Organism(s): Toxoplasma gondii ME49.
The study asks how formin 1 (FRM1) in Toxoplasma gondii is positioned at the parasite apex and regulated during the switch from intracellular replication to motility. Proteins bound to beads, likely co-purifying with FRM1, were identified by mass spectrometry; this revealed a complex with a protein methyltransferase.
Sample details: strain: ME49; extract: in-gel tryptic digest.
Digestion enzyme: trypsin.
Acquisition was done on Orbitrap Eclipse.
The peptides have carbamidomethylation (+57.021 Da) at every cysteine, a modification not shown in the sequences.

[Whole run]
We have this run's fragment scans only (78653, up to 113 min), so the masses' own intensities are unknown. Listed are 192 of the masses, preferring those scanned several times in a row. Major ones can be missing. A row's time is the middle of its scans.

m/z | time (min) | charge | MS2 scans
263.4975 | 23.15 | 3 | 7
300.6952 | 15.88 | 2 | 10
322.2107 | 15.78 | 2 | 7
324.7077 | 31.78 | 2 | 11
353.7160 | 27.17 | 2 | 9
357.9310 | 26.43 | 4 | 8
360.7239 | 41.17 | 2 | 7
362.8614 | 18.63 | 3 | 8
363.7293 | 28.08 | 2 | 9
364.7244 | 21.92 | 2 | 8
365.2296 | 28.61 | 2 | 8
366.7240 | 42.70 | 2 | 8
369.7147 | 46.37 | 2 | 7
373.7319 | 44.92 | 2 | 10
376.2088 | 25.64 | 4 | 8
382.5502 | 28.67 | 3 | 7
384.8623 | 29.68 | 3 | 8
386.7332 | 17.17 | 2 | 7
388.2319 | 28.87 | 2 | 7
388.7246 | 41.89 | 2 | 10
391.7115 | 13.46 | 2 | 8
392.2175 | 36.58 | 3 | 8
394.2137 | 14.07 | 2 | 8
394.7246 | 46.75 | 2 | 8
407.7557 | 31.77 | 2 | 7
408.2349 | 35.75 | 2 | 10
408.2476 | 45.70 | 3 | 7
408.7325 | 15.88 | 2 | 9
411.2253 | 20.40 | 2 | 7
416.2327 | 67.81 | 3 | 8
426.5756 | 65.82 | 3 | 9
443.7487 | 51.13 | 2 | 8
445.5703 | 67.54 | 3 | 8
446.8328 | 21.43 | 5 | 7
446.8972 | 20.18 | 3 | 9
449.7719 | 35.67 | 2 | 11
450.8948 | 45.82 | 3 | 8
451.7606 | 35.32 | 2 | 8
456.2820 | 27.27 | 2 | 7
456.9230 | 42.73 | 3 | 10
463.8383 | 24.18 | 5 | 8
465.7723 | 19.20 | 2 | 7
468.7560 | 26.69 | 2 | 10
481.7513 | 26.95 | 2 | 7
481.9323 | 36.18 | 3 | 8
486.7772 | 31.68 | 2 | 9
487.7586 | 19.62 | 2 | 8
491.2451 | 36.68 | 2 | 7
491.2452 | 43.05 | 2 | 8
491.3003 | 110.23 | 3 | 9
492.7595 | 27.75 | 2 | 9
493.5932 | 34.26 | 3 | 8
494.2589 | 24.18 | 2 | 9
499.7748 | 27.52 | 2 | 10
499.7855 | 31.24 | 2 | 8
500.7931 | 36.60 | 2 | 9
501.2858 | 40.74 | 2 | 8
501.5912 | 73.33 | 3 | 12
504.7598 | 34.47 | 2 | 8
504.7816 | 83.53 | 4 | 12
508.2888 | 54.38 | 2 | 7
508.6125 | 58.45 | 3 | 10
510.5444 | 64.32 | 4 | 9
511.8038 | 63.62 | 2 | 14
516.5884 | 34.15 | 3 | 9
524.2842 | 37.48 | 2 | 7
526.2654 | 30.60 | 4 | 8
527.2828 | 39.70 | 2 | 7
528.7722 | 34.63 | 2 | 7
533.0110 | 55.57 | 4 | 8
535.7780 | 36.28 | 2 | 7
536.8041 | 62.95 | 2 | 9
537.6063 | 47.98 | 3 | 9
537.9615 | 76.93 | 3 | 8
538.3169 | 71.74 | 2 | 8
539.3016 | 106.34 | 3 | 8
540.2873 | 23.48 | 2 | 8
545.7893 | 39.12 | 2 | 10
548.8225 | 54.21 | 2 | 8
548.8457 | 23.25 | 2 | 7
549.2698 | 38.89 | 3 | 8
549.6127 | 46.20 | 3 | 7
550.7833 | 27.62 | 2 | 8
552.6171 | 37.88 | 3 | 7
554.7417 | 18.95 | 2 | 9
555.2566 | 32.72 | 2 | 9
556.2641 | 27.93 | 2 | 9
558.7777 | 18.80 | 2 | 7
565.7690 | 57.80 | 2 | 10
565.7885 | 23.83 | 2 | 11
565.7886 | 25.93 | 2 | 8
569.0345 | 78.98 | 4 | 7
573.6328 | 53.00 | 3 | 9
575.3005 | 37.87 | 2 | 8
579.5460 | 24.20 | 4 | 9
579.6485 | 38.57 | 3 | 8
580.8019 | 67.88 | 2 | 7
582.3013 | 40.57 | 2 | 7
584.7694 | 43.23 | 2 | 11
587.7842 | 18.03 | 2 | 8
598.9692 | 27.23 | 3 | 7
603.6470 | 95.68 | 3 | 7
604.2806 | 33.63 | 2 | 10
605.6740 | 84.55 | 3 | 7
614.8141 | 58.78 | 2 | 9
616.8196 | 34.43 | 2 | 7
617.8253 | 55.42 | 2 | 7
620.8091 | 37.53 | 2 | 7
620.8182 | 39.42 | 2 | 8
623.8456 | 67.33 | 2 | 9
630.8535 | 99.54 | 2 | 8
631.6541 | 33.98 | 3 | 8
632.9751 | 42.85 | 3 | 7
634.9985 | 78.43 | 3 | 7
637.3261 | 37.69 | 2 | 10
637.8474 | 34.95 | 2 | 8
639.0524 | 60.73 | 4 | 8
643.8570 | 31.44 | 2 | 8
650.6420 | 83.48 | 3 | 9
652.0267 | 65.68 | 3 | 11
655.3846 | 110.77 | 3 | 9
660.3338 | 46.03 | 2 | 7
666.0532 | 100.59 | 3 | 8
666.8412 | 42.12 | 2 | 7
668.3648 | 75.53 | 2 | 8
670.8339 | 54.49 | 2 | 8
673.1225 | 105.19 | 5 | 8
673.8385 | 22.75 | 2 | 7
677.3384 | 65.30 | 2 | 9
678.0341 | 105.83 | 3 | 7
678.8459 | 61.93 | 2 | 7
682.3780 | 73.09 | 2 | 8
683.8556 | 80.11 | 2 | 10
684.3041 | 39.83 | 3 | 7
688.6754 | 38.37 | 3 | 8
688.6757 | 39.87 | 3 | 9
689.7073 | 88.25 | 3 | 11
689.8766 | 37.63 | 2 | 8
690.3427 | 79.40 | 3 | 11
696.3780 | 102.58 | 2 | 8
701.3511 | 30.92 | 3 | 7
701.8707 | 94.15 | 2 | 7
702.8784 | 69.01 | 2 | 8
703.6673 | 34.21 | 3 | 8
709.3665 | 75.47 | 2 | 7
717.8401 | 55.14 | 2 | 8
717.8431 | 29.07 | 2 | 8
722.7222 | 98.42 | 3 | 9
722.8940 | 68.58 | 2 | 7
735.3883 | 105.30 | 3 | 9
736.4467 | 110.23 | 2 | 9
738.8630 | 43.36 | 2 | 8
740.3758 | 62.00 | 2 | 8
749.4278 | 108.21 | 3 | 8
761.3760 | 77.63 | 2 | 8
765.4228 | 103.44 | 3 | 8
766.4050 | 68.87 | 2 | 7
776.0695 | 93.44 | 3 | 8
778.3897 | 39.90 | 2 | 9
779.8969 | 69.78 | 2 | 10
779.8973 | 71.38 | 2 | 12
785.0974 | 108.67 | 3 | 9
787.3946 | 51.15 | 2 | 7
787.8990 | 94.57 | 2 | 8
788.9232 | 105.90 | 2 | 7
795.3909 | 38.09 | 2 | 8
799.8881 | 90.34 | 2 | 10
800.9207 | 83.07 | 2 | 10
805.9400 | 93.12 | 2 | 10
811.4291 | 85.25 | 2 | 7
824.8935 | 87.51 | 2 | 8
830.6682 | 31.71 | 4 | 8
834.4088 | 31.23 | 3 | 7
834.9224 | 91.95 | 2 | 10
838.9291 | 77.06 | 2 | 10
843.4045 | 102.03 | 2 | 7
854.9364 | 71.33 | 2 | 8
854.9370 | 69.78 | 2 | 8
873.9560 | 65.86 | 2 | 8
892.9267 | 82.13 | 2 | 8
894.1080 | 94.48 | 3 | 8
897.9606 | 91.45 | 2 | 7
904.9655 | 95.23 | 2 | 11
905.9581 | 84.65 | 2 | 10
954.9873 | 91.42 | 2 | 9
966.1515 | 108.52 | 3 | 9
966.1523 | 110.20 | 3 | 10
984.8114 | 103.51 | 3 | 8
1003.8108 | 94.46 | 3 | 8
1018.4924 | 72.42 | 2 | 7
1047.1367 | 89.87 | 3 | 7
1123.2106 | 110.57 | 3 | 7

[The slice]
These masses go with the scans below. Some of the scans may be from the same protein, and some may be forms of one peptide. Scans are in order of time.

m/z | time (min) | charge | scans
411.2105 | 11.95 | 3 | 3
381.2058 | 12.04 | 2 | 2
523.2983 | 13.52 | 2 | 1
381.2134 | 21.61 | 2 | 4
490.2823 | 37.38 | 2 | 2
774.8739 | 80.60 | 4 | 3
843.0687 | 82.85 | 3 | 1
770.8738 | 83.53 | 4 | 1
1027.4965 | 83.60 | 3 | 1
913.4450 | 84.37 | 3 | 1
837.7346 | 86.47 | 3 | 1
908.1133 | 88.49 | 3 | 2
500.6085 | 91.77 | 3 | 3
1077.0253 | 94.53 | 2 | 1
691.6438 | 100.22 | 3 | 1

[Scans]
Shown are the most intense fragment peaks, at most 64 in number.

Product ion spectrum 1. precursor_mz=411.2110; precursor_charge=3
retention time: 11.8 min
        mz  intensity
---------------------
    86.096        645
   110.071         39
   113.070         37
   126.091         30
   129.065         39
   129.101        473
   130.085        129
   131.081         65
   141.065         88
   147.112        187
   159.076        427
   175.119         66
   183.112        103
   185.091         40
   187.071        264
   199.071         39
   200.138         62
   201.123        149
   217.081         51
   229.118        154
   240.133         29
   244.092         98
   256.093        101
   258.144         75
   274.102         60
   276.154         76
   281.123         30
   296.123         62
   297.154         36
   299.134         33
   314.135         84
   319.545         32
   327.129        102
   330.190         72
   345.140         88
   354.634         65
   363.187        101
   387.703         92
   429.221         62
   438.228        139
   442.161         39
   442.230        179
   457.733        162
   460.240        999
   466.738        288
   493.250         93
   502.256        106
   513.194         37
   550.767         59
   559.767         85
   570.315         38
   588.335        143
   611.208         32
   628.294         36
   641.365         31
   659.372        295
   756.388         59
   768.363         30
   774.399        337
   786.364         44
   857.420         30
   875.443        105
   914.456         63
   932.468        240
Sequences that fit:
1. IDAGTDAKPSEK, very strong, 99%
Peak identities:
m/z 86.096: imm(L/I)
m/z 129.065: int(AG)
m/z 129.101: y1-H2O
m/z 130.085: y1-NH3
m/z 131.081: int(GT-CO)
m/z 141.065: int(GT-H2O)
m/z 147.112: y1
m/z 159.076: int(GT)
m/z 185.091: int(PS)
m/z 187.071: int(DA)
m/z 199.071: int(TD-H2O)
m/z 200.138: int(AK)
m/z 201.123: a2
m/z 217.081: int(TD)
m/z 229.118: b2
m/z 244.092: int(DAG)
m/z 256.093: int(GTD-H2O)
m/z 258.144: y2-H2O
m/z 274.102: int(GTD)
m/z 276.154: y2
m/z 296.123: int(PSE-H2O)
m/z 314.135: int(PSE)
m/z 330.190: y6^2
m/z 345.140: int(DAGT)
m/z 363.187: y3
m/z 387.703: y7^2
m/z 429.221: y8-H2O^2
m/z 438.228: y8^2
m/z 442.230: y4-H2O
m/z 457.733: y9-H2O^2
m/z 460.240: y4
m/z 466.738: y9^2
m/z 493.250: y10-H2O^2
m/z 502.256: y10^2
m/z 550.767: y11-H2O^2
m/z 559.767: y11^2
m/z 588.335: y5
m/z 641.365: y6-H2O
m/z 659.372: y6
m/z 756.388: y7-H2O
m/z 774.399: y7
m/z 875.443: y8
m/z 914.456: y9-H2O
m/z 932.468: y9

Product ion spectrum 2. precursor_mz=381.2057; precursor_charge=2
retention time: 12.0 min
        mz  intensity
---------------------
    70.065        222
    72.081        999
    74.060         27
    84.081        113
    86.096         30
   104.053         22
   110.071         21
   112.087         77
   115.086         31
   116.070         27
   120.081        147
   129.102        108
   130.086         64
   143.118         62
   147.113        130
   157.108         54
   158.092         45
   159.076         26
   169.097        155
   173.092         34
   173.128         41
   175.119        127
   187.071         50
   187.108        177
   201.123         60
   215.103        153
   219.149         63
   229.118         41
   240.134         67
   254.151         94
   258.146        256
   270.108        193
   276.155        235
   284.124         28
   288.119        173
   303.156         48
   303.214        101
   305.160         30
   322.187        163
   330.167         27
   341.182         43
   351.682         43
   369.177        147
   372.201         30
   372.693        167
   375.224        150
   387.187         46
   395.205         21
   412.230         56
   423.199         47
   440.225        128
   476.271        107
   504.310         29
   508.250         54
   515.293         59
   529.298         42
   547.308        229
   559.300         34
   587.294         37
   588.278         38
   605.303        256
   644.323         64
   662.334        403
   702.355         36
Sequences that fit:
1. VDATVEK, very strong, 99%
Peak identities:
m/z 72.081: imm(V)
m/z 74.060: imm(T)
m/z 84.081: imm(K-NH3)
m/z 129.102: y1-H2O
m/z 130.086: y1-NH3
m/z 147.113: y1
m/z 159.076: int(DA-CO)
m/z 173.092: int(AT)
m/z 173.128: int(TV-CO)
m/z 187.071: int(DA)
m/z 187.108: a2
m/z 201.123: int(TV)
m/z 215.103: b2
m/z 229.118: int(VE)
m/z 258.146: a3
m/z 270.108: int(DAT-H2O)
m/z 276.155: y2
m/z 288.119: int(DAT)
m/z 330.167: int(TVE)
m/z 369.177: b4-H2O
m/z 372.201: prec-H2O^2
m/z 372.693: prec-NH3^2
m/z 375.224: y3
m/z 387.187: b4
m/z 476.271: y4
m/z 529.298: y5-H2O
m/z 547.308: y5
m/z 644.323: y6-H2O
m/z 662.334: y6

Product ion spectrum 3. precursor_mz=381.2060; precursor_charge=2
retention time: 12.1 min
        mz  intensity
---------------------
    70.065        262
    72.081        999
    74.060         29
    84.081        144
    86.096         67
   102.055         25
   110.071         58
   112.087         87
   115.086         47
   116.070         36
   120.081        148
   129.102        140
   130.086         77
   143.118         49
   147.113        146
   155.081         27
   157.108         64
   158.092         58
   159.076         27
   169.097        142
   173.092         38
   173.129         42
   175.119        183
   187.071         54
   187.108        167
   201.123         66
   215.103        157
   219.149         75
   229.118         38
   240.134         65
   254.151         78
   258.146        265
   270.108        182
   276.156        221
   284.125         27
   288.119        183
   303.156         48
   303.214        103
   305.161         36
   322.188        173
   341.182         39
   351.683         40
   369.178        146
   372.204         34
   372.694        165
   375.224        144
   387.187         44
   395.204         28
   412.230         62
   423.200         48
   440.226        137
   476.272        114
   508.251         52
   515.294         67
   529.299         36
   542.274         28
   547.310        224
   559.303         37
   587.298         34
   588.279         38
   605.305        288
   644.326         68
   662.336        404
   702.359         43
Same precursor as scan 2 and at about the same time. The peaks in common include scan 2's b2, b4, y1, y2, y3, y4, y5 and y6.
Sequences that fit:
1. VDATVEK, very strong, 99%
Peak identities:
m/z 72.081: imm(V)
m/z 74.060: imm(T)
m/z 84.081: imm(K-NH3)
m/z 102.055: imm(E)
m/z 129.102: y1-H2O
m/z 130.086: y1-NH3
m/z 147.113: y1
m/z 155.081: int(AT-H2O)
m/z 159.076: int(DA-CO)
m/z 173.092: int(AT)
m/z 173.129: int(TV-CO)
m/z 187.071: int(DA)
m/z 187.108: a2
m/z 201.123: int(TV)
m/z 215.103: b2
m/z 229.118: int(VE)
m/z 258.146: a3
m/z 270.108: int(DAT-H2O)
m/z 276.156: y2
m/z 288.119: int(DAT)
m/z 369.178: b4-H2O
m/z 372.204: prec-H2O^2
m/z 372.694: prec-NH3^2
m/z 375.224: y3
m/z 387.187: b4
m/z 476.272: y4
m/z 529.299: y5-H2O
m/z 547.310: y5
m/z 644.326: y6-H2O
m/z 662.336: y6

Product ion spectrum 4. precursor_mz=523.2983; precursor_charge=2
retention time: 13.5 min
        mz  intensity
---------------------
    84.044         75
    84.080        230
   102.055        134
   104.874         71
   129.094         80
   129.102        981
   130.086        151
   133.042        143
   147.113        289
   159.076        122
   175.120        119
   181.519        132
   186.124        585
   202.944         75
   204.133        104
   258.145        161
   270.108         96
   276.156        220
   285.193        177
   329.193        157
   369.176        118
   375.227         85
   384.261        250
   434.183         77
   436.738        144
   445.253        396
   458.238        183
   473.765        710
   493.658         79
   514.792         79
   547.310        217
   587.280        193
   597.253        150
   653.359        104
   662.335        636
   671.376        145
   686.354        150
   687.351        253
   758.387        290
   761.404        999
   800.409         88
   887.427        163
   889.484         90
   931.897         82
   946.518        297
Relative to scan 3, this peptide measures about 284.18 Da heavier. Recurring here: scan 3's y1, y2, y3, y5 and y6. Moved by the same mass: scan 3's b4 to 671.376 (b7 here).
Sequences that fit:
1. VGKVDATVEK, very strong, 99%
Peak identities:
m/z 84.044: imm(E-H2O)
m/z 84.080: imm(K-NH3)
m/z 102.055: imm(E)
m/z 129.102: a2
m/z 130.086: y1-NH3
m/z 147.113: y1
m/z 186.124: int(GK)
m/z 258.145: y2-H2O
m/z 276.156: y2
m/z 285.193: b3
m/z 375.227: y3
m/z 384.261: b4
m/z 436.738: y8-NH3^2
m/z 445.253: y8^2
m/z 473.765: y9^2
m/z 514.792: prec-NH3^2
m/z 547.310: y5
m/z 653.359: b7-H2O
m/z 662.335: y6
m/z 671.376: b7
m/z 761.404: y7
m/z 946.518: y9

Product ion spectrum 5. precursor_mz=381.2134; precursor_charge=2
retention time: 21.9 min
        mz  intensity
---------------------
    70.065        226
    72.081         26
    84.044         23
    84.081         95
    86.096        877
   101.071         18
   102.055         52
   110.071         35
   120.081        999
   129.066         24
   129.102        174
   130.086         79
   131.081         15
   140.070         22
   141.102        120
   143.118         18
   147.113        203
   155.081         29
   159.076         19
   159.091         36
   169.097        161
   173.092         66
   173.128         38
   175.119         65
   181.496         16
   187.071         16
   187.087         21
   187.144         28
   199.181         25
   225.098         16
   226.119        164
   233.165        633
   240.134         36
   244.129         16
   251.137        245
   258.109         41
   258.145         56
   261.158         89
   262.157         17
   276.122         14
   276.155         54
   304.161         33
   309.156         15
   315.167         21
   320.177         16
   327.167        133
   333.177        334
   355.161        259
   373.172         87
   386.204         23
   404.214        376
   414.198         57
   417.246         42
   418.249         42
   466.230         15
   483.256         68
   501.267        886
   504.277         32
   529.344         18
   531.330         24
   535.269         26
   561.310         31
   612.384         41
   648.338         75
Sequences that fit:
1. LFPAGEK, very strong, 99%
Peak identities:
m/z 70.065: imm(P)
m/z 84.044: imm(E-H2O)
m/z 84.081: imm(K-NH3)
m/z 86.096: imm(L/I)
m/z 101.071: int(AG-CO)
m/z 102.055: imm(E)
m/z 120.081: imm(F)
m/z 129.066: int(AG)
m/z 129.102: y1-H2O
m/z 130.086: y1-NH3
m/z 141.102: int(PA-CO)
m/z 147.113: y1
m/z 159.076: int(GE-CO)
m/z 169.097: int(PA)
m/z 187.071: int(GE)
m/z 226.119: int(PAG)
m/z 233.165: a2
m/z 251.137: y5^2
m/z 258.109: int(AGE)
m/z 258.145: y2-H2O
m/z 261.158: b2
m/z 276.155: y2
m/z 315.167: y3-H2O
m/z 333.177: y3
m/z 355.161: int(PAGE)
m/z 386.204: y4-H2O
m/z 404.214: y4
m/z 483.256: y5-H2O
m/z 501.267: y5
m/z 648.338: y6

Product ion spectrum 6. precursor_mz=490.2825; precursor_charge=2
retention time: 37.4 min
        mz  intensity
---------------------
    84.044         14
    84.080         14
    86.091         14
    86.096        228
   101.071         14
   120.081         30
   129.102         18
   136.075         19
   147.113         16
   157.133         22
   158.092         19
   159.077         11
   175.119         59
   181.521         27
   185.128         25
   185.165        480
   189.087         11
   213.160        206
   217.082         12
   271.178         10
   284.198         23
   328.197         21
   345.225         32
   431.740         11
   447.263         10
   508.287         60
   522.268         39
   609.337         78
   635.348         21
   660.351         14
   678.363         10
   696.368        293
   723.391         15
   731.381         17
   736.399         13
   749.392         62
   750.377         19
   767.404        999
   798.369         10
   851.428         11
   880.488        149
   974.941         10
Sequences that fit:
1. VLASTYGIR, very strong, 99%
Peak identities:
m/z 86.096: imm(L/I)
m/z 136.075: imm(Y)
m/z 157.133: int(LA-CO)
m/z 158.092: y1-NH3
m/z 159.077: int(AS)
m/z 175.119: y1
m/z 185.128: int(LA)
m/z 185.165: a2
m/z 189.087: int(ST)
m/z 213.160: b2
m/z 271.178: y2-NH3
m/z 284.198: b3
m/z 328.197: y3-NH3
m/z 345.225: y3
m/z 431.740: y8-H2O^2
m/z 508.287: y4
m/z 609.337: y5
m/z 678.363: y6-H2O
m/z 696.368: y6
m/z 749.392: y7-H2O
m/z 750.377: y7-NH3
m/z 767.404: y7
m/z 880.488: y8

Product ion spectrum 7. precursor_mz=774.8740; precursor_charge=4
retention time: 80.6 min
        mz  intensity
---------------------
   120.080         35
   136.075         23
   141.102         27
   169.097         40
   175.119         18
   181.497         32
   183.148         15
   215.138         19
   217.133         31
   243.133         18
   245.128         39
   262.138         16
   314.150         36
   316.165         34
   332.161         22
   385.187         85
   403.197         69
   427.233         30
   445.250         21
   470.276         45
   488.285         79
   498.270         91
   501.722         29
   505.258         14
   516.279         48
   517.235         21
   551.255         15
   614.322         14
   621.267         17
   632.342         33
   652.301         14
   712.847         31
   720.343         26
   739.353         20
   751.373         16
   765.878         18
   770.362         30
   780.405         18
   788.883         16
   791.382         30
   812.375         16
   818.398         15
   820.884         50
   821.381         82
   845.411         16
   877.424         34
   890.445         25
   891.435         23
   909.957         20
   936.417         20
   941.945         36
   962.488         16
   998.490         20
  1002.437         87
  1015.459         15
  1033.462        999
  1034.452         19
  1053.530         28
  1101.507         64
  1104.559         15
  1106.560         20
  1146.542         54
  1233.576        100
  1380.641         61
Sequences that fit:
1. AGSPEKETSDVIELTDGNFNQLVM(ox)KDDK, strong, 90%
Peak identities:
m/z 120.080: imm(F)
m/z 262.138: y2
m/z 501.722: b10^2
m/z 505.258: y4
m/z 551.255: b11^2
m/z 652.301: y5
m/z 712.847: y12^2
m/z 720.343: b14-NH3^2
m/z 751.373: y6
m/z 770.362: y13^2
m/z 788.883: y14-CH4SO^2
m/z 812.375: y14-NH3^2
m/z 820.884: y14^2
m/z 821.381: y14^2+i
m/z 877.424: y15^2
m/z 941.945: y16^2
m/z 998.490: y17^2
m/z 1002.437: b10
m/z 1101.507: b11
m/z 1106.560: y9

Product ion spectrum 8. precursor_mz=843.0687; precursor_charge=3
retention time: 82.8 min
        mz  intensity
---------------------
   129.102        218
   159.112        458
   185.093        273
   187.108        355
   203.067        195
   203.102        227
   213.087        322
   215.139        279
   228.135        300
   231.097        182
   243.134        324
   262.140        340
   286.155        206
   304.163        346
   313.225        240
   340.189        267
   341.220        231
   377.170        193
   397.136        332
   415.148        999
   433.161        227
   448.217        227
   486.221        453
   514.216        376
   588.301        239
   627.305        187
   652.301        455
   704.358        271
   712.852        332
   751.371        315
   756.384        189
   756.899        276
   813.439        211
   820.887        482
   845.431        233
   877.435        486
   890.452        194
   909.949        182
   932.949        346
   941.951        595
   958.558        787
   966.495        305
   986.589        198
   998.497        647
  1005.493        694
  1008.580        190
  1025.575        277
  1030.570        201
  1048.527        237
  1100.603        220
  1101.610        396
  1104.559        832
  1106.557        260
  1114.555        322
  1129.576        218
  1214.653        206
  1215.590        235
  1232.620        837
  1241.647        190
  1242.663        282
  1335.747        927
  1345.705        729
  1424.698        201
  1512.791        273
Compared with scan 7, this peptide measures about 569.28 Da lighter. The peaks in common include that scan's y5, y6, y9, y12^2, y14^2, y15^2, y16^2 and y17^2. Shifted by that mass: scan 7's b10 to 433.161 (b4 here).
Sequences that fit:
1. ETSDVIELTDGNFNQLVM(ox)KDDK, very strong, 99%
Peak identities:
m/z 129.102: y1-H2O
m/z 203.102: a2
m/z 213.087: b2-H2O
m/z 231.097: b2
m/z 262.140: y2
m/z 341.220: int(QLV)
m/z 377.170: y3
m/z 415.148: b4-H2O
m/z 433.161: b4
m/z 514.216: b5-H2O
m/z 588.301: y5-CH4SO
m/z 652.301: y5
m/z 712.852: y12^2
m/z 751.371: y6
m/z 820.887: y14^2
m/z 845.431: y15-CH4SO^2
m/z 877.435: y15^2
m/z 909.949: y16-CH4SO^2
m/z 932.949: y16-H2O^2
m/z 941.951: y16^2
m/z 966.495: y17-CH4SO^2
m/z 998.497: y17^2
m/z 1106.557: y9
m/z 1424.698: y12

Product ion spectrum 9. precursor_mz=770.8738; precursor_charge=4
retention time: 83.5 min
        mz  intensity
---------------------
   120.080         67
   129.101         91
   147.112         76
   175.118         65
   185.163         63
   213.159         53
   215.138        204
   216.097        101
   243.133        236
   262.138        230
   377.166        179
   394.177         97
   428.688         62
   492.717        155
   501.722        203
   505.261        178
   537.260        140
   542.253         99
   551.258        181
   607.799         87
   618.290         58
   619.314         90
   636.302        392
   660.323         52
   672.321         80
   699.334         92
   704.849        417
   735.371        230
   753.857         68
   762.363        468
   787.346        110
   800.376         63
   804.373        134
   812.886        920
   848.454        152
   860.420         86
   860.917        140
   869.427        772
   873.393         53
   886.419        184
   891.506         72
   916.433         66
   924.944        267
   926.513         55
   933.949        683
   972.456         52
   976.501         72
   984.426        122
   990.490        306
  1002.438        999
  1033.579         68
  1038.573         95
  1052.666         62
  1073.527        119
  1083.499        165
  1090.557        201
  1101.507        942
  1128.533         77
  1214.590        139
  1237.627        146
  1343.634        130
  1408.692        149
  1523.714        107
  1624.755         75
Compared with scan 7, this peptide measures about 16.00 Da lighter. Recurring here: scan 7's b10, b10^2, b11, b11^2, y2 and y4. Moved by the same mass, divided by the ion's charge: that scan's y5 to 636.302, y6 to 735.371, y9 to 1090.557, y12^2 to 704.849, y13^2 to 762.363.
Sequences that fit:
1. AGSPEKETSDVIELTDGNFNQLVMKDDK, very strong, 99%
Peak identities:
m/z 120.080: imm(F)
m/z 129.101: y1-H2O
m/z 147.112: y1
m/z 185.163: int(VI-CO)
m/z 213.159: int(VI)
m/z 215.138: int(LT)
m/z 216.097: b3
m/z 243.133: int(IE)
m/z 262.138: y2
m/z 377.166: y3
m/z 492.717: b10-H2O^2
m/z 501.722: b10^2
m/z 505.261: y4
m/z 551.258: b11^2
m/z 607.799: b12^2
m/z 618.290: y5-H2O
m/z 619.314: y10^2
m/z 636.302: y5
m/z 672.321: b13^2
m/z 699.334: b7
m/z 704.849: y12^2
m/z 735.371: y6
m/z 762.363: y13^2
m/z 800.376: b8
m/z 804.373: y14-NH3^2
m/z 812.886: y14^2
m/z 848.454: y7
m/z 860.420: y15-H2O^2
m/z 860.917: y15-NH3^2
m/z 869.427: y15^2
m/z 924.944: y16-H2O^2
m/z 933.949: y16^2
m/z 984.426: b10-H2O
m/z 990.490: y17^2
m/z 1002.438: b10
m/z 1073.527: y9-NH3
m/z 1083.499: b11-H2O
m/z 1090.557: y9
m/z 1101.507: b11
m/z 1214.590: b12
m/z 1237.627: y10
m/z 1343.634: b13
m/z 1408.692: y12
m/z 1523.714: y13
m/z 1624.755: y14

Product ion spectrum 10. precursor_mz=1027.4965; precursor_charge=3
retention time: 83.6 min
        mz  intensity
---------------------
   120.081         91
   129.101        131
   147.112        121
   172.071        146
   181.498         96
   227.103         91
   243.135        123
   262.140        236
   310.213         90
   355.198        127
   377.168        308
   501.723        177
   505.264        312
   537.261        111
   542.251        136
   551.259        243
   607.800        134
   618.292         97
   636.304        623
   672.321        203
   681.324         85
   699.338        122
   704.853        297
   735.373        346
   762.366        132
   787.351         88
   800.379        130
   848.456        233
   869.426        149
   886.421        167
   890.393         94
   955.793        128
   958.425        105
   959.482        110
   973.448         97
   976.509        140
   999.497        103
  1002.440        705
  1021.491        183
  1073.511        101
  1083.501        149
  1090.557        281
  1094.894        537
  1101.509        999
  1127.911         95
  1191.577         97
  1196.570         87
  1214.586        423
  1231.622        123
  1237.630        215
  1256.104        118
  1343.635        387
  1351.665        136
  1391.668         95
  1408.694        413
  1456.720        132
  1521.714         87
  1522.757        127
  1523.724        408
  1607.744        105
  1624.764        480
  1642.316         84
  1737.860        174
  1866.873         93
The same neutral mass as scan 9, in a different charge state and at about the same time. The peaks in common include scan 9's y9, y10, y12, y12^2, y13, y13^2, y14 and y15^2.
Sequences that fit:
1. AGSPEKETSDVIELTDGNFNQLVMKDDK, very strong, 99%
Peak identities:
m/z 120.081: imm(F)
m/z 129.101: y1-H2O
m/z 147.112: y1
m/z 172.071: int(GN)
m/z 227.103: int(PE)
m/z 243.135: int(IE)
m/z 262.140: y2
m/z 355.198: int(PEK)
m/z 377.168: y3
m/z 501.723: b10^2
m/z 505.264: y4
m/z 542.251: b11-H2O^2
m/z 551.259: b11^2
m/z 607.800: b12^2
m/z 618.292: y5-H2O
m/z 636.304: y5
m/z 672.321: b13^2
m/z 681.324: b7-H2O
m/z 699.338: b7
m/z 704.853: y12^2
m/z 735.373: y6
m/z 762.366: y13^2
m/z 800.379: b8
m/z 848.456: y7
m/z 869.426: y15^2
m/z 959.482: y8-NH3
m/z 976.509: y8
m/z 1002.440: b10
m/z 1021.491: prec-H2O^3
m/z 1073.511: a11
m/z 1083.501: b11-H2O
m/z 1090.557: y9
m/z 1101.509: b11
m/z 1191.577: y21^2
m/z 1196.570: b12-H2O
m/z 1214.586: b12
m/z 1237.630: y10
m/z 1256.104: y22^2
m/z 1343.635: b13
m/z 1351.665: y11
m/z 1391.668: y12-NH3
m/z 1408.694: y12
m/z 1456.720: b14
m/z 1523.724: y13
m/z 1607.744: y14-NH3
m/z 1624.764: y14
m/z 1737.860: y15
m/z 1866.873: y16

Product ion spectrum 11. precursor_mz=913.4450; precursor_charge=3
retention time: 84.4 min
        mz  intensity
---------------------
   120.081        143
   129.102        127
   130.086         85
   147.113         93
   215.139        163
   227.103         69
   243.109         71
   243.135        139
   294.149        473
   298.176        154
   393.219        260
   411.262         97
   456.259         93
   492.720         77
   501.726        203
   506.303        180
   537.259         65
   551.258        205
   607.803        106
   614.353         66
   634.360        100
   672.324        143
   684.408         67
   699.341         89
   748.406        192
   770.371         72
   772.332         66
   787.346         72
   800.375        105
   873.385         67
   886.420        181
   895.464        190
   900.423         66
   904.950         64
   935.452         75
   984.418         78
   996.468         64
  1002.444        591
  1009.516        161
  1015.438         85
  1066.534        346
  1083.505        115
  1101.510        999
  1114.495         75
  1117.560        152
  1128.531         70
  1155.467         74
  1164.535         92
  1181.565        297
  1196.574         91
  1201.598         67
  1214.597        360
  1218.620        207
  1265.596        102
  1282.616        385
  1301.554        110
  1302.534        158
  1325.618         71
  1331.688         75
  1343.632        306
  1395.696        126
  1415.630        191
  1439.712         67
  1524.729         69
Compared with scan 7, the neutral mass is about 358.15 Da lighter. The peaks in common include that scan's b10, b10^2, b11 and b11^2. Moved by the same mass: that scan's y5 to 294.149 (y2 here), y6 to 393.219 (y3 here), y9 to 748.406 (y6 here).
Sequences that fit:
1. AGSPEKETSDVIELTDGNFNQLVM(ox)K, very strong, 99%
Peak identities:
m/z 120.081: imm(F)
m/z 129.102: y1-H2O
m/z 130.086: y1-NH3
m/z 147.113: y1
m/z 215.139: int(LT)
m/z 227.103: int(PE)
m/z 243.109: int(NQ)
m/z 243.135: int(IE)
m/z 294.149: y2
m/z 393.219: y3
m/z 492.720: b10-H2O^2
m/z 501.726: b10^2
m/z 506.303: y4
m/z 551.258: b11^2
m/z 607.803: b12^2
m/z 634.360: y5
m/z 672.324: b13^2
m/z 684.408: y6-CH4SO
m/z 699.341: b7
m/z 748.406: y6
m/z 770.371: b15-H2O^2
m/z 800.375: b8
m/z 895.464: y7
m/z 984.418: b10-H2O
m/z 1002.444: b10
m/z 1009.516: y8
m/z 1066.534: y9
m/z 1083.505: b11-H2O
m/z 1101.510: b11
m/z 1117.560: y10-CH4SO
m/z 1164.535: y10-NH3
m/z 1181.565: y10
m/z 1196.574: b12-H2O
m/z 1214.597: b12
m/z 1218.620: y11-CH4SO
m/z 1265.596: y11-NH3
m/z 1282.616: y11
m/z 1325.618: b13-H2O
m/z 1343.632: b13
m/z 1395.696: y12
m/z 1439.712: b14-NH3
m/z 1524.729: y13

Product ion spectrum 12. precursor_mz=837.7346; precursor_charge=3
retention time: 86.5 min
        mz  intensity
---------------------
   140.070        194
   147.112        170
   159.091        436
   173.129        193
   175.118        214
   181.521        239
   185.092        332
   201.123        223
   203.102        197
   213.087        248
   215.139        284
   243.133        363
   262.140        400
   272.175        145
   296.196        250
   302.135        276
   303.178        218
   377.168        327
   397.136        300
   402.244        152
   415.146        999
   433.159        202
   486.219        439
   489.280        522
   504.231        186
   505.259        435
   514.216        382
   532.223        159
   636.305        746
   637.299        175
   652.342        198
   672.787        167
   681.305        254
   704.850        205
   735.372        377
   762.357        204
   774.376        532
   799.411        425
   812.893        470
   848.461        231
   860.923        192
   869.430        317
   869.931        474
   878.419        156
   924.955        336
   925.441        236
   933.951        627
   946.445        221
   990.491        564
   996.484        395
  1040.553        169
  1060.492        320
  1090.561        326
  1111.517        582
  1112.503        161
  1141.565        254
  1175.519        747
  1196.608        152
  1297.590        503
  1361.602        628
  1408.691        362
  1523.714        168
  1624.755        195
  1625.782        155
Against scan 8, this peptide measures about 16.00 Da lighter. The peaks in common include that scan's b4, y2 and y3. Shifted by that mass, divided by the ion's charge: scan 8's y5 to 636.305, y6 to 735.372, y9 to 1090.561, y12 to 1408.691, y12^2 to 704.850.
Sequences that fit:
1. ETSDVIELTDGNFNQLVMKDDK, very strong, 99%
Peak identities:
m/z 147.112: y1
m/z 203.102: a2
m/z 213.087: b2-H2O
m/z 215.139: int(LT)
m/z 243.133: int(IE)
m/z 262.140: y2
m/z 302.135: int(SDV)
m/z 377.168: y3
m/z 415.146: b4-H2O
m/z 433.159: b4
m/z 504.231: a5
m/z 505.259: y4
m/z 514.216: b5-H2O
m/z 532.223: b5
m/z 636.305: y5
m/z 704.850: y12^2
m/z 735.372: y6
m/z 762.357: y13^2
m/z 812.893: y14^2
m/z 848.461: y7
m/z 860.923: y15-NH3^2
m/z 869.430: y15^2
m/z 869.931: y15^2+i
m/z 924.955: y16-H2O^2
m/z 925.441: y16-NH3^2
m/z 933.951: y16^2
m/z 990.491: y17^2
m/z 1090.561: y9
m/z 1408.691: y12
m/z 1523.714: y13
m/z 1624.755: y14
Apparently also in the isolation window: LSIWDNM(ox)FYSVQR, charge 2, m/z 837.90; its peaks: y1 175.118, b2 201.123, y2 303.178, y3 402.244, y4 489.280, y5 652.342, y6 799.411, y7 946.445, y8 1060.492, y9 1175.519, y10 1361.602

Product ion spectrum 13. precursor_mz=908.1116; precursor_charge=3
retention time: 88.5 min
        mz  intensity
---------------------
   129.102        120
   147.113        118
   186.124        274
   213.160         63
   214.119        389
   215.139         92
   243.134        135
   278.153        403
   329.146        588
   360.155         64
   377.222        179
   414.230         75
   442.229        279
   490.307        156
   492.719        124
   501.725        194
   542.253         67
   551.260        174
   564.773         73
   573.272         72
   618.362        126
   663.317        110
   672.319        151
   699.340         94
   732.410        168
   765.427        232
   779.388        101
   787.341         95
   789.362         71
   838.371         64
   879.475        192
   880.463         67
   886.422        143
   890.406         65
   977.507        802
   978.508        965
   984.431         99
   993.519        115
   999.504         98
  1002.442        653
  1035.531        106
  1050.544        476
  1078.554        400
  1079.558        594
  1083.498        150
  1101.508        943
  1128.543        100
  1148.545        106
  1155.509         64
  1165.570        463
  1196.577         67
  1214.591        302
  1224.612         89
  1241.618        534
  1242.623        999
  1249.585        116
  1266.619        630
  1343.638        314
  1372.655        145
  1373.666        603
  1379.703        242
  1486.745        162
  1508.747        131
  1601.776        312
Relative to scan 11, this peptide measures about 16.00 Da lighter. Shared peaks include scan 11's b10, b10^2, b11, b11^2, b12, b13, b13^2 and y1. Moved by the same mass: that scan's y2 to 278.153, y3 to 377.222, y4 to 490.307, y5 to 618.362, y6 to 732.410.
Sequences that fit:
1. AGSPEKETSDVIELTDGNFNQLVMK, very strong, 99%
Peak identities:
m/z 129.102: y1-H2O
m/z 147.113: y1
m/z 213.160: int(VI)
m/z 215.139: int(LT)
m/z 243.134: int(IE)
m/z 278.153: y2
m/z 377.222: y3
m/z 490.307: y4
m/z 492.719: b10-H2O^2
m/z 501.725: b10^2
m/z 542.253: b11-H2O^2
m/z 551.260: b11^2
m/z 618.362: y5
m/z 663.317: b13-H2O^2
m/z 672.319: b13^2
m/z 699.340: b7
m/z 732.410: y6
m/z 779.388: b15^2
m/z 879.475: y7
m/z 984.431: b10-H2O
m/z 993.519: y8
m/z 1002.442: b10
m/z 1050.544: y9
m/z 1083.498: b11-H2O
m/z 1101.508: b11
m/z 1148.545: y10-NH3
m/z 1165.570: y10
m/z 1196.577: b12-H2O
m/z 1214.591: b12
m/z 1249.585: y11-NH3
m/z 1266.619: y11
m/z 1343.638: b13
m/z 1379.703: y12
m/z 1508.747: y13
Apparently also in the isolation window: NVDLMYTPDFGATITR, charge 2, m/z 907.45; its peaks: b2 214.119, b3 329.146, b4 442.229, b5 573.272, y7 765.427, y9 977.507, y10 1078.554, y11 1241.618, y12 1372.655

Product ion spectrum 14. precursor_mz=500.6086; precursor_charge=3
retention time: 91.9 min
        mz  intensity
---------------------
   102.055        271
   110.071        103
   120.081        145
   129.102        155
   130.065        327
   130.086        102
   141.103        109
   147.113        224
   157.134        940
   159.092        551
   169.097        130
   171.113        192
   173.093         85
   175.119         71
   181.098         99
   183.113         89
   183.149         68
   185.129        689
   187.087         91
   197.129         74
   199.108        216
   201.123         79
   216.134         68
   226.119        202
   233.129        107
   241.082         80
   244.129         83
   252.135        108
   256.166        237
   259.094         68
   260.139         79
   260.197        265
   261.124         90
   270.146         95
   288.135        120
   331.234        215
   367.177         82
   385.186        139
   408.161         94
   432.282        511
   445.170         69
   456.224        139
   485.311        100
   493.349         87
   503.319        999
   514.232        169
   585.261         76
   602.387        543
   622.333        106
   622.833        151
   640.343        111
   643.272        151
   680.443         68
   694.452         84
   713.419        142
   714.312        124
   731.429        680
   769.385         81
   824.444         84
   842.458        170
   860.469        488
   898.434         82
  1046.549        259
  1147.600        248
Sequences that fit:
1. ALAPTWEEVATALK, very strong, 99%
Peak identities:
m/z 102.055: imm(E)
m/z 129.102: y1-H2O
m/z 130.086: y1-NH3
m/z 141.103: int(AP-CO)
m/z 147.113: y1
m/z 157.134: a2
m/z 159.092: imm(W)
m/z 169.097: int(AP)
m/z 171.113: int(VA)
m/z 173.093: int(AT)
m/z 181.098: int(PT-H2O)
m/z 185.129: b2
m/z 199.108: int(PT)
m/z 226.119: int(ATA-H2O)
m/z 241.082: int(EE-H2O)
m/z 244.129: int(ATA)
m/z 252.135: int(APT-H2O)
m/z 256.166: b3
m/z 259.094: int(EE)
m/z 260.139: int(TW-CO)
m/z 260.197: y2
m/z 270.146: int(APT)
m/z 288.135: int(TW)
m/z 331.234: y3
m/z 367.177: int(PTW-H2O)
m/z 385.186: int(PTW)
m/z 432.282: y4
m/z 445.170: int(WEE)
m/z 456.224: int(APTW)
m/z 485.311: y5-H2O
m/z 503.319: y5
m/z 514.232: int(PTWE)
m/z 602.387: y6
m/z 622.333: b6-H2O
m/z 622.833: y11^2
m/z 640.343: b6
m/z 643.272: int(PTWEE)
m/z 713.419: y7-H2O
m/z 731.429: y7
m/z 769.385: b7
m/z 842.458: y8-H2O
m/z 860.469: y8
m/z 898.434: b8
m/z 1046.549: y9
m/z 1147.600: y10

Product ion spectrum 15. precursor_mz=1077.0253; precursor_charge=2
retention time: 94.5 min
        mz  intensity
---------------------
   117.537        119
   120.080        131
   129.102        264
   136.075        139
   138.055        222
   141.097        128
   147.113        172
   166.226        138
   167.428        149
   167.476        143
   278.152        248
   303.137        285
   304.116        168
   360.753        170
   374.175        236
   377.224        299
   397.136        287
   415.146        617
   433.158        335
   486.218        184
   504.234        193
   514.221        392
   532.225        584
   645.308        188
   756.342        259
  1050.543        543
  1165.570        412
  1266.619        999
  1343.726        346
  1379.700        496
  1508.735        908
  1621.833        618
Relative to scan 12, this peptide measures about 358.15 Da lighter. The peaks in common include scan 12's b4, b5 and y1. Moved by the same mass: that scan's y5 to 278.152 (y2 here), y6 to 377.224 (y3 here), y12 to 1050.543 (y9 here), y13 to 1165.570 (y10 here), y14 to 1266.619 (y11 here).
Sequences that fit:
1. ETSDVIELTDGNFNQLVMK, very strong, 99%
Peak identities:
m/z 120.080: imm(F)
m/z 129.102: y1-H2O
m/z 147.113: y1
m/z 278.152: y2
m/z 304.116: int(TSD)
m/z 377.224: y3
m/z 415.146: b4-H2O
m/z 433.158: b4
m/z 504.234: a5
m/z 514.221: b5-H2O
m/z 532.225: b5
m/z 645.308: b6
m/z 756.342: b7-H2O
m/z 1050.543: y9
m/z 1165.570: y10
m/z 1266.619: y11
m/z 1379.700: y12
m/z 1508.735: y13
m/z 1621.833: y14

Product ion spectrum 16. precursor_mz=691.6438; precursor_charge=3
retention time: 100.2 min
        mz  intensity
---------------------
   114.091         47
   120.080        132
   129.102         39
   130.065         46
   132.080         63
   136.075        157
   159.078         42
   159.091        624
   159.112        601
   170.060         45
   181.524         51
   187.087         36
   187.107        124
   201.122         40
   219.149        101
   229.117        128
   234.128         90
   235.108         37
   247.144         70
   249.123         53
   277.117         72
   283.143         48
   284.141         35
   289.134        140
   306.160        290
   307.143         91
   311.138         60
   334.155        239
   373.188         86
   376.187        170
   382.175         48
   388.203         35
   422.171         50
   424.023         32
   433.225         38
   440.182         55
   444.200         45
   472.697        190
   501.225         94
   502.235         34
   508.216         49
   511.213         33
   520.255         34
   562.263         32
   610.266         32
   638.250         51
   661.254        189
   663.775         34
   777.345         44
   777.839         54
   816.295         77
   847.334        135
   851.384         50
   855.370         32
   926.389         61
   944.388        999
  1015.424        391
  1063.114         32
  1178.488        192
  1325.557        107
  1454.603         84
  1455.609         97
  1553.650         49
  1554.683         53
Sequences that fit:
1. SVWFVEFYAPWCGHCK, very strong, 99%
Peak identities:
m/z 120.080: imm(F)
m/z 129.102: y1-H2O
m/z 136.075: imm(Y)
m/z 159.091: imm(W)
m/z 159.112: a2
m/z 187.107: b2
m/z 201.122: int(VE-CO)
m/z 219.149: int(FV-CO)
m/z 229.117: int(VE)
m/z 235.108: int(YA)
m/z 247.144: int(FV)
m/z 249.123: int(EF-CO)
m/z 277.117: int(EF)
m/z 283.143: int(FY-CO)
m/z 284.141: int(PW)
m/z 289.134: y2-H2O
m/z 306.160: int(WF-CO)
m/z 307.143: y2
m/z 311.138: int(FY)
m/z 334.155: int(WF)
m/z 373.188: b3
m/z 376.187: int(FVE)
m/z 382.175: int(FYA)
m/z 422.171: int(EFY-H2O)
m/z 433.225: int(VWF)
m/z 440.182: int(EFY)
m/z 444.200: y3
m/z 472.697: y7^2
m/z 501.225: y4
m/z 508.216: y8^2
m/z 520.255: b4
m/z 562.263: int(WFVE)
m/z 638.250: int(PWCGH)
m/z 661.254: y5
m/z 777.345: y12^2
m/z 847.334: y6
m/z 944.388: y7
m/z 1015.424: y8
m/z 1178.488: y9
m/z 1325.557: y10
m/z 1454.603: y11
m/z 1455.609: y11+i
m/z 1554.683: b12-H2O

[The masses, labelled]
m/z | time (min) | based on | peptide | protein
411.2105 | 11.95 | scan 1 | IDAGTDAKPSEK | protein disulfide-isomerase (S8G9U7)
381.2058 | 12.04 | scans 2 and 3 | VDATVEK | protein disulfide-isomerase (S8G9U7)
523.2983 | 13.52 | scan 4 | VGKVDATVEK | protein disulfide-isomerase (S8G9U7)
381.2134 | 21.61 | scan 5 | LFPAGEK | protein disulfide-isomerase (S8G9U7)
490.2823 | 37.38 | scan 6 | VLASTYGIR | protein disulfide-isomerase (S8G9U7)
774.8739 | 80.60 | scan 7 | AGSPEKETSDVIELTDGNFNQLVM(ox)KDDK | protein disulfide-isomerase (S8G9U7)
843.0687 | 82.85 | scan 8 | ETSDVIELTDGNFNQLVM(ox)KDDK | protein disulfide-isomerase (S8G9U7)
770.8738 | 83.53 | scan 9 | AGSPEKETSDVIELTDGNFNQLVMKDDK | protein disulfide-isomerase (S8G9U7)
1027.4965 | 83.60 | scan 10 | AGSPEKETSDVIELTDGNFNQLVMKDDK | protein disulfide-isomerase (S8G9U7)
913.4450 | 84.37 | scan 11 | AGSPEKETSDVIELTDGNFNQLVM(ox)K | protein disulfide-isomerase (S8G9U7)
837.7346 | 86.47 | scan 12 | ETSDVIELTDGNFNQLVMKDDK | protein disulfide-isomerase (S8G9U7)
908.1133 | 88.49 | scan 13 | AGSPEKETSDVIELTDGNFNQLVMK | protein disulfide-isomerase (S8G9U7)
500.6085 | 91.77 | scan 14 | ALAPTWEEVATALK | protein disulfide-isomerase (S8G9U7)
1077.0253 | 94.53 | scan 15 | ETSDVIELTDGNFNQLVMK | protein disulfide-isomerase (S8G9U7)
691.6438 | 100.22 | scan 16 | SVWFVEFYAPWCGHCK | protein disulfide-isomerase (S8G9U7)

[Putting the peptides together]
- Scans 1, 2, 3, 4, 5, 6, 7, 8, 9, 10, 11, 12, 13, 14, 15 and 16: 11 peptides of protein disulfide-isomerase (TGME49_249270, S8G9U7). These scans cover residues 268-337, 342-360 and 367-373 of its 547 residues.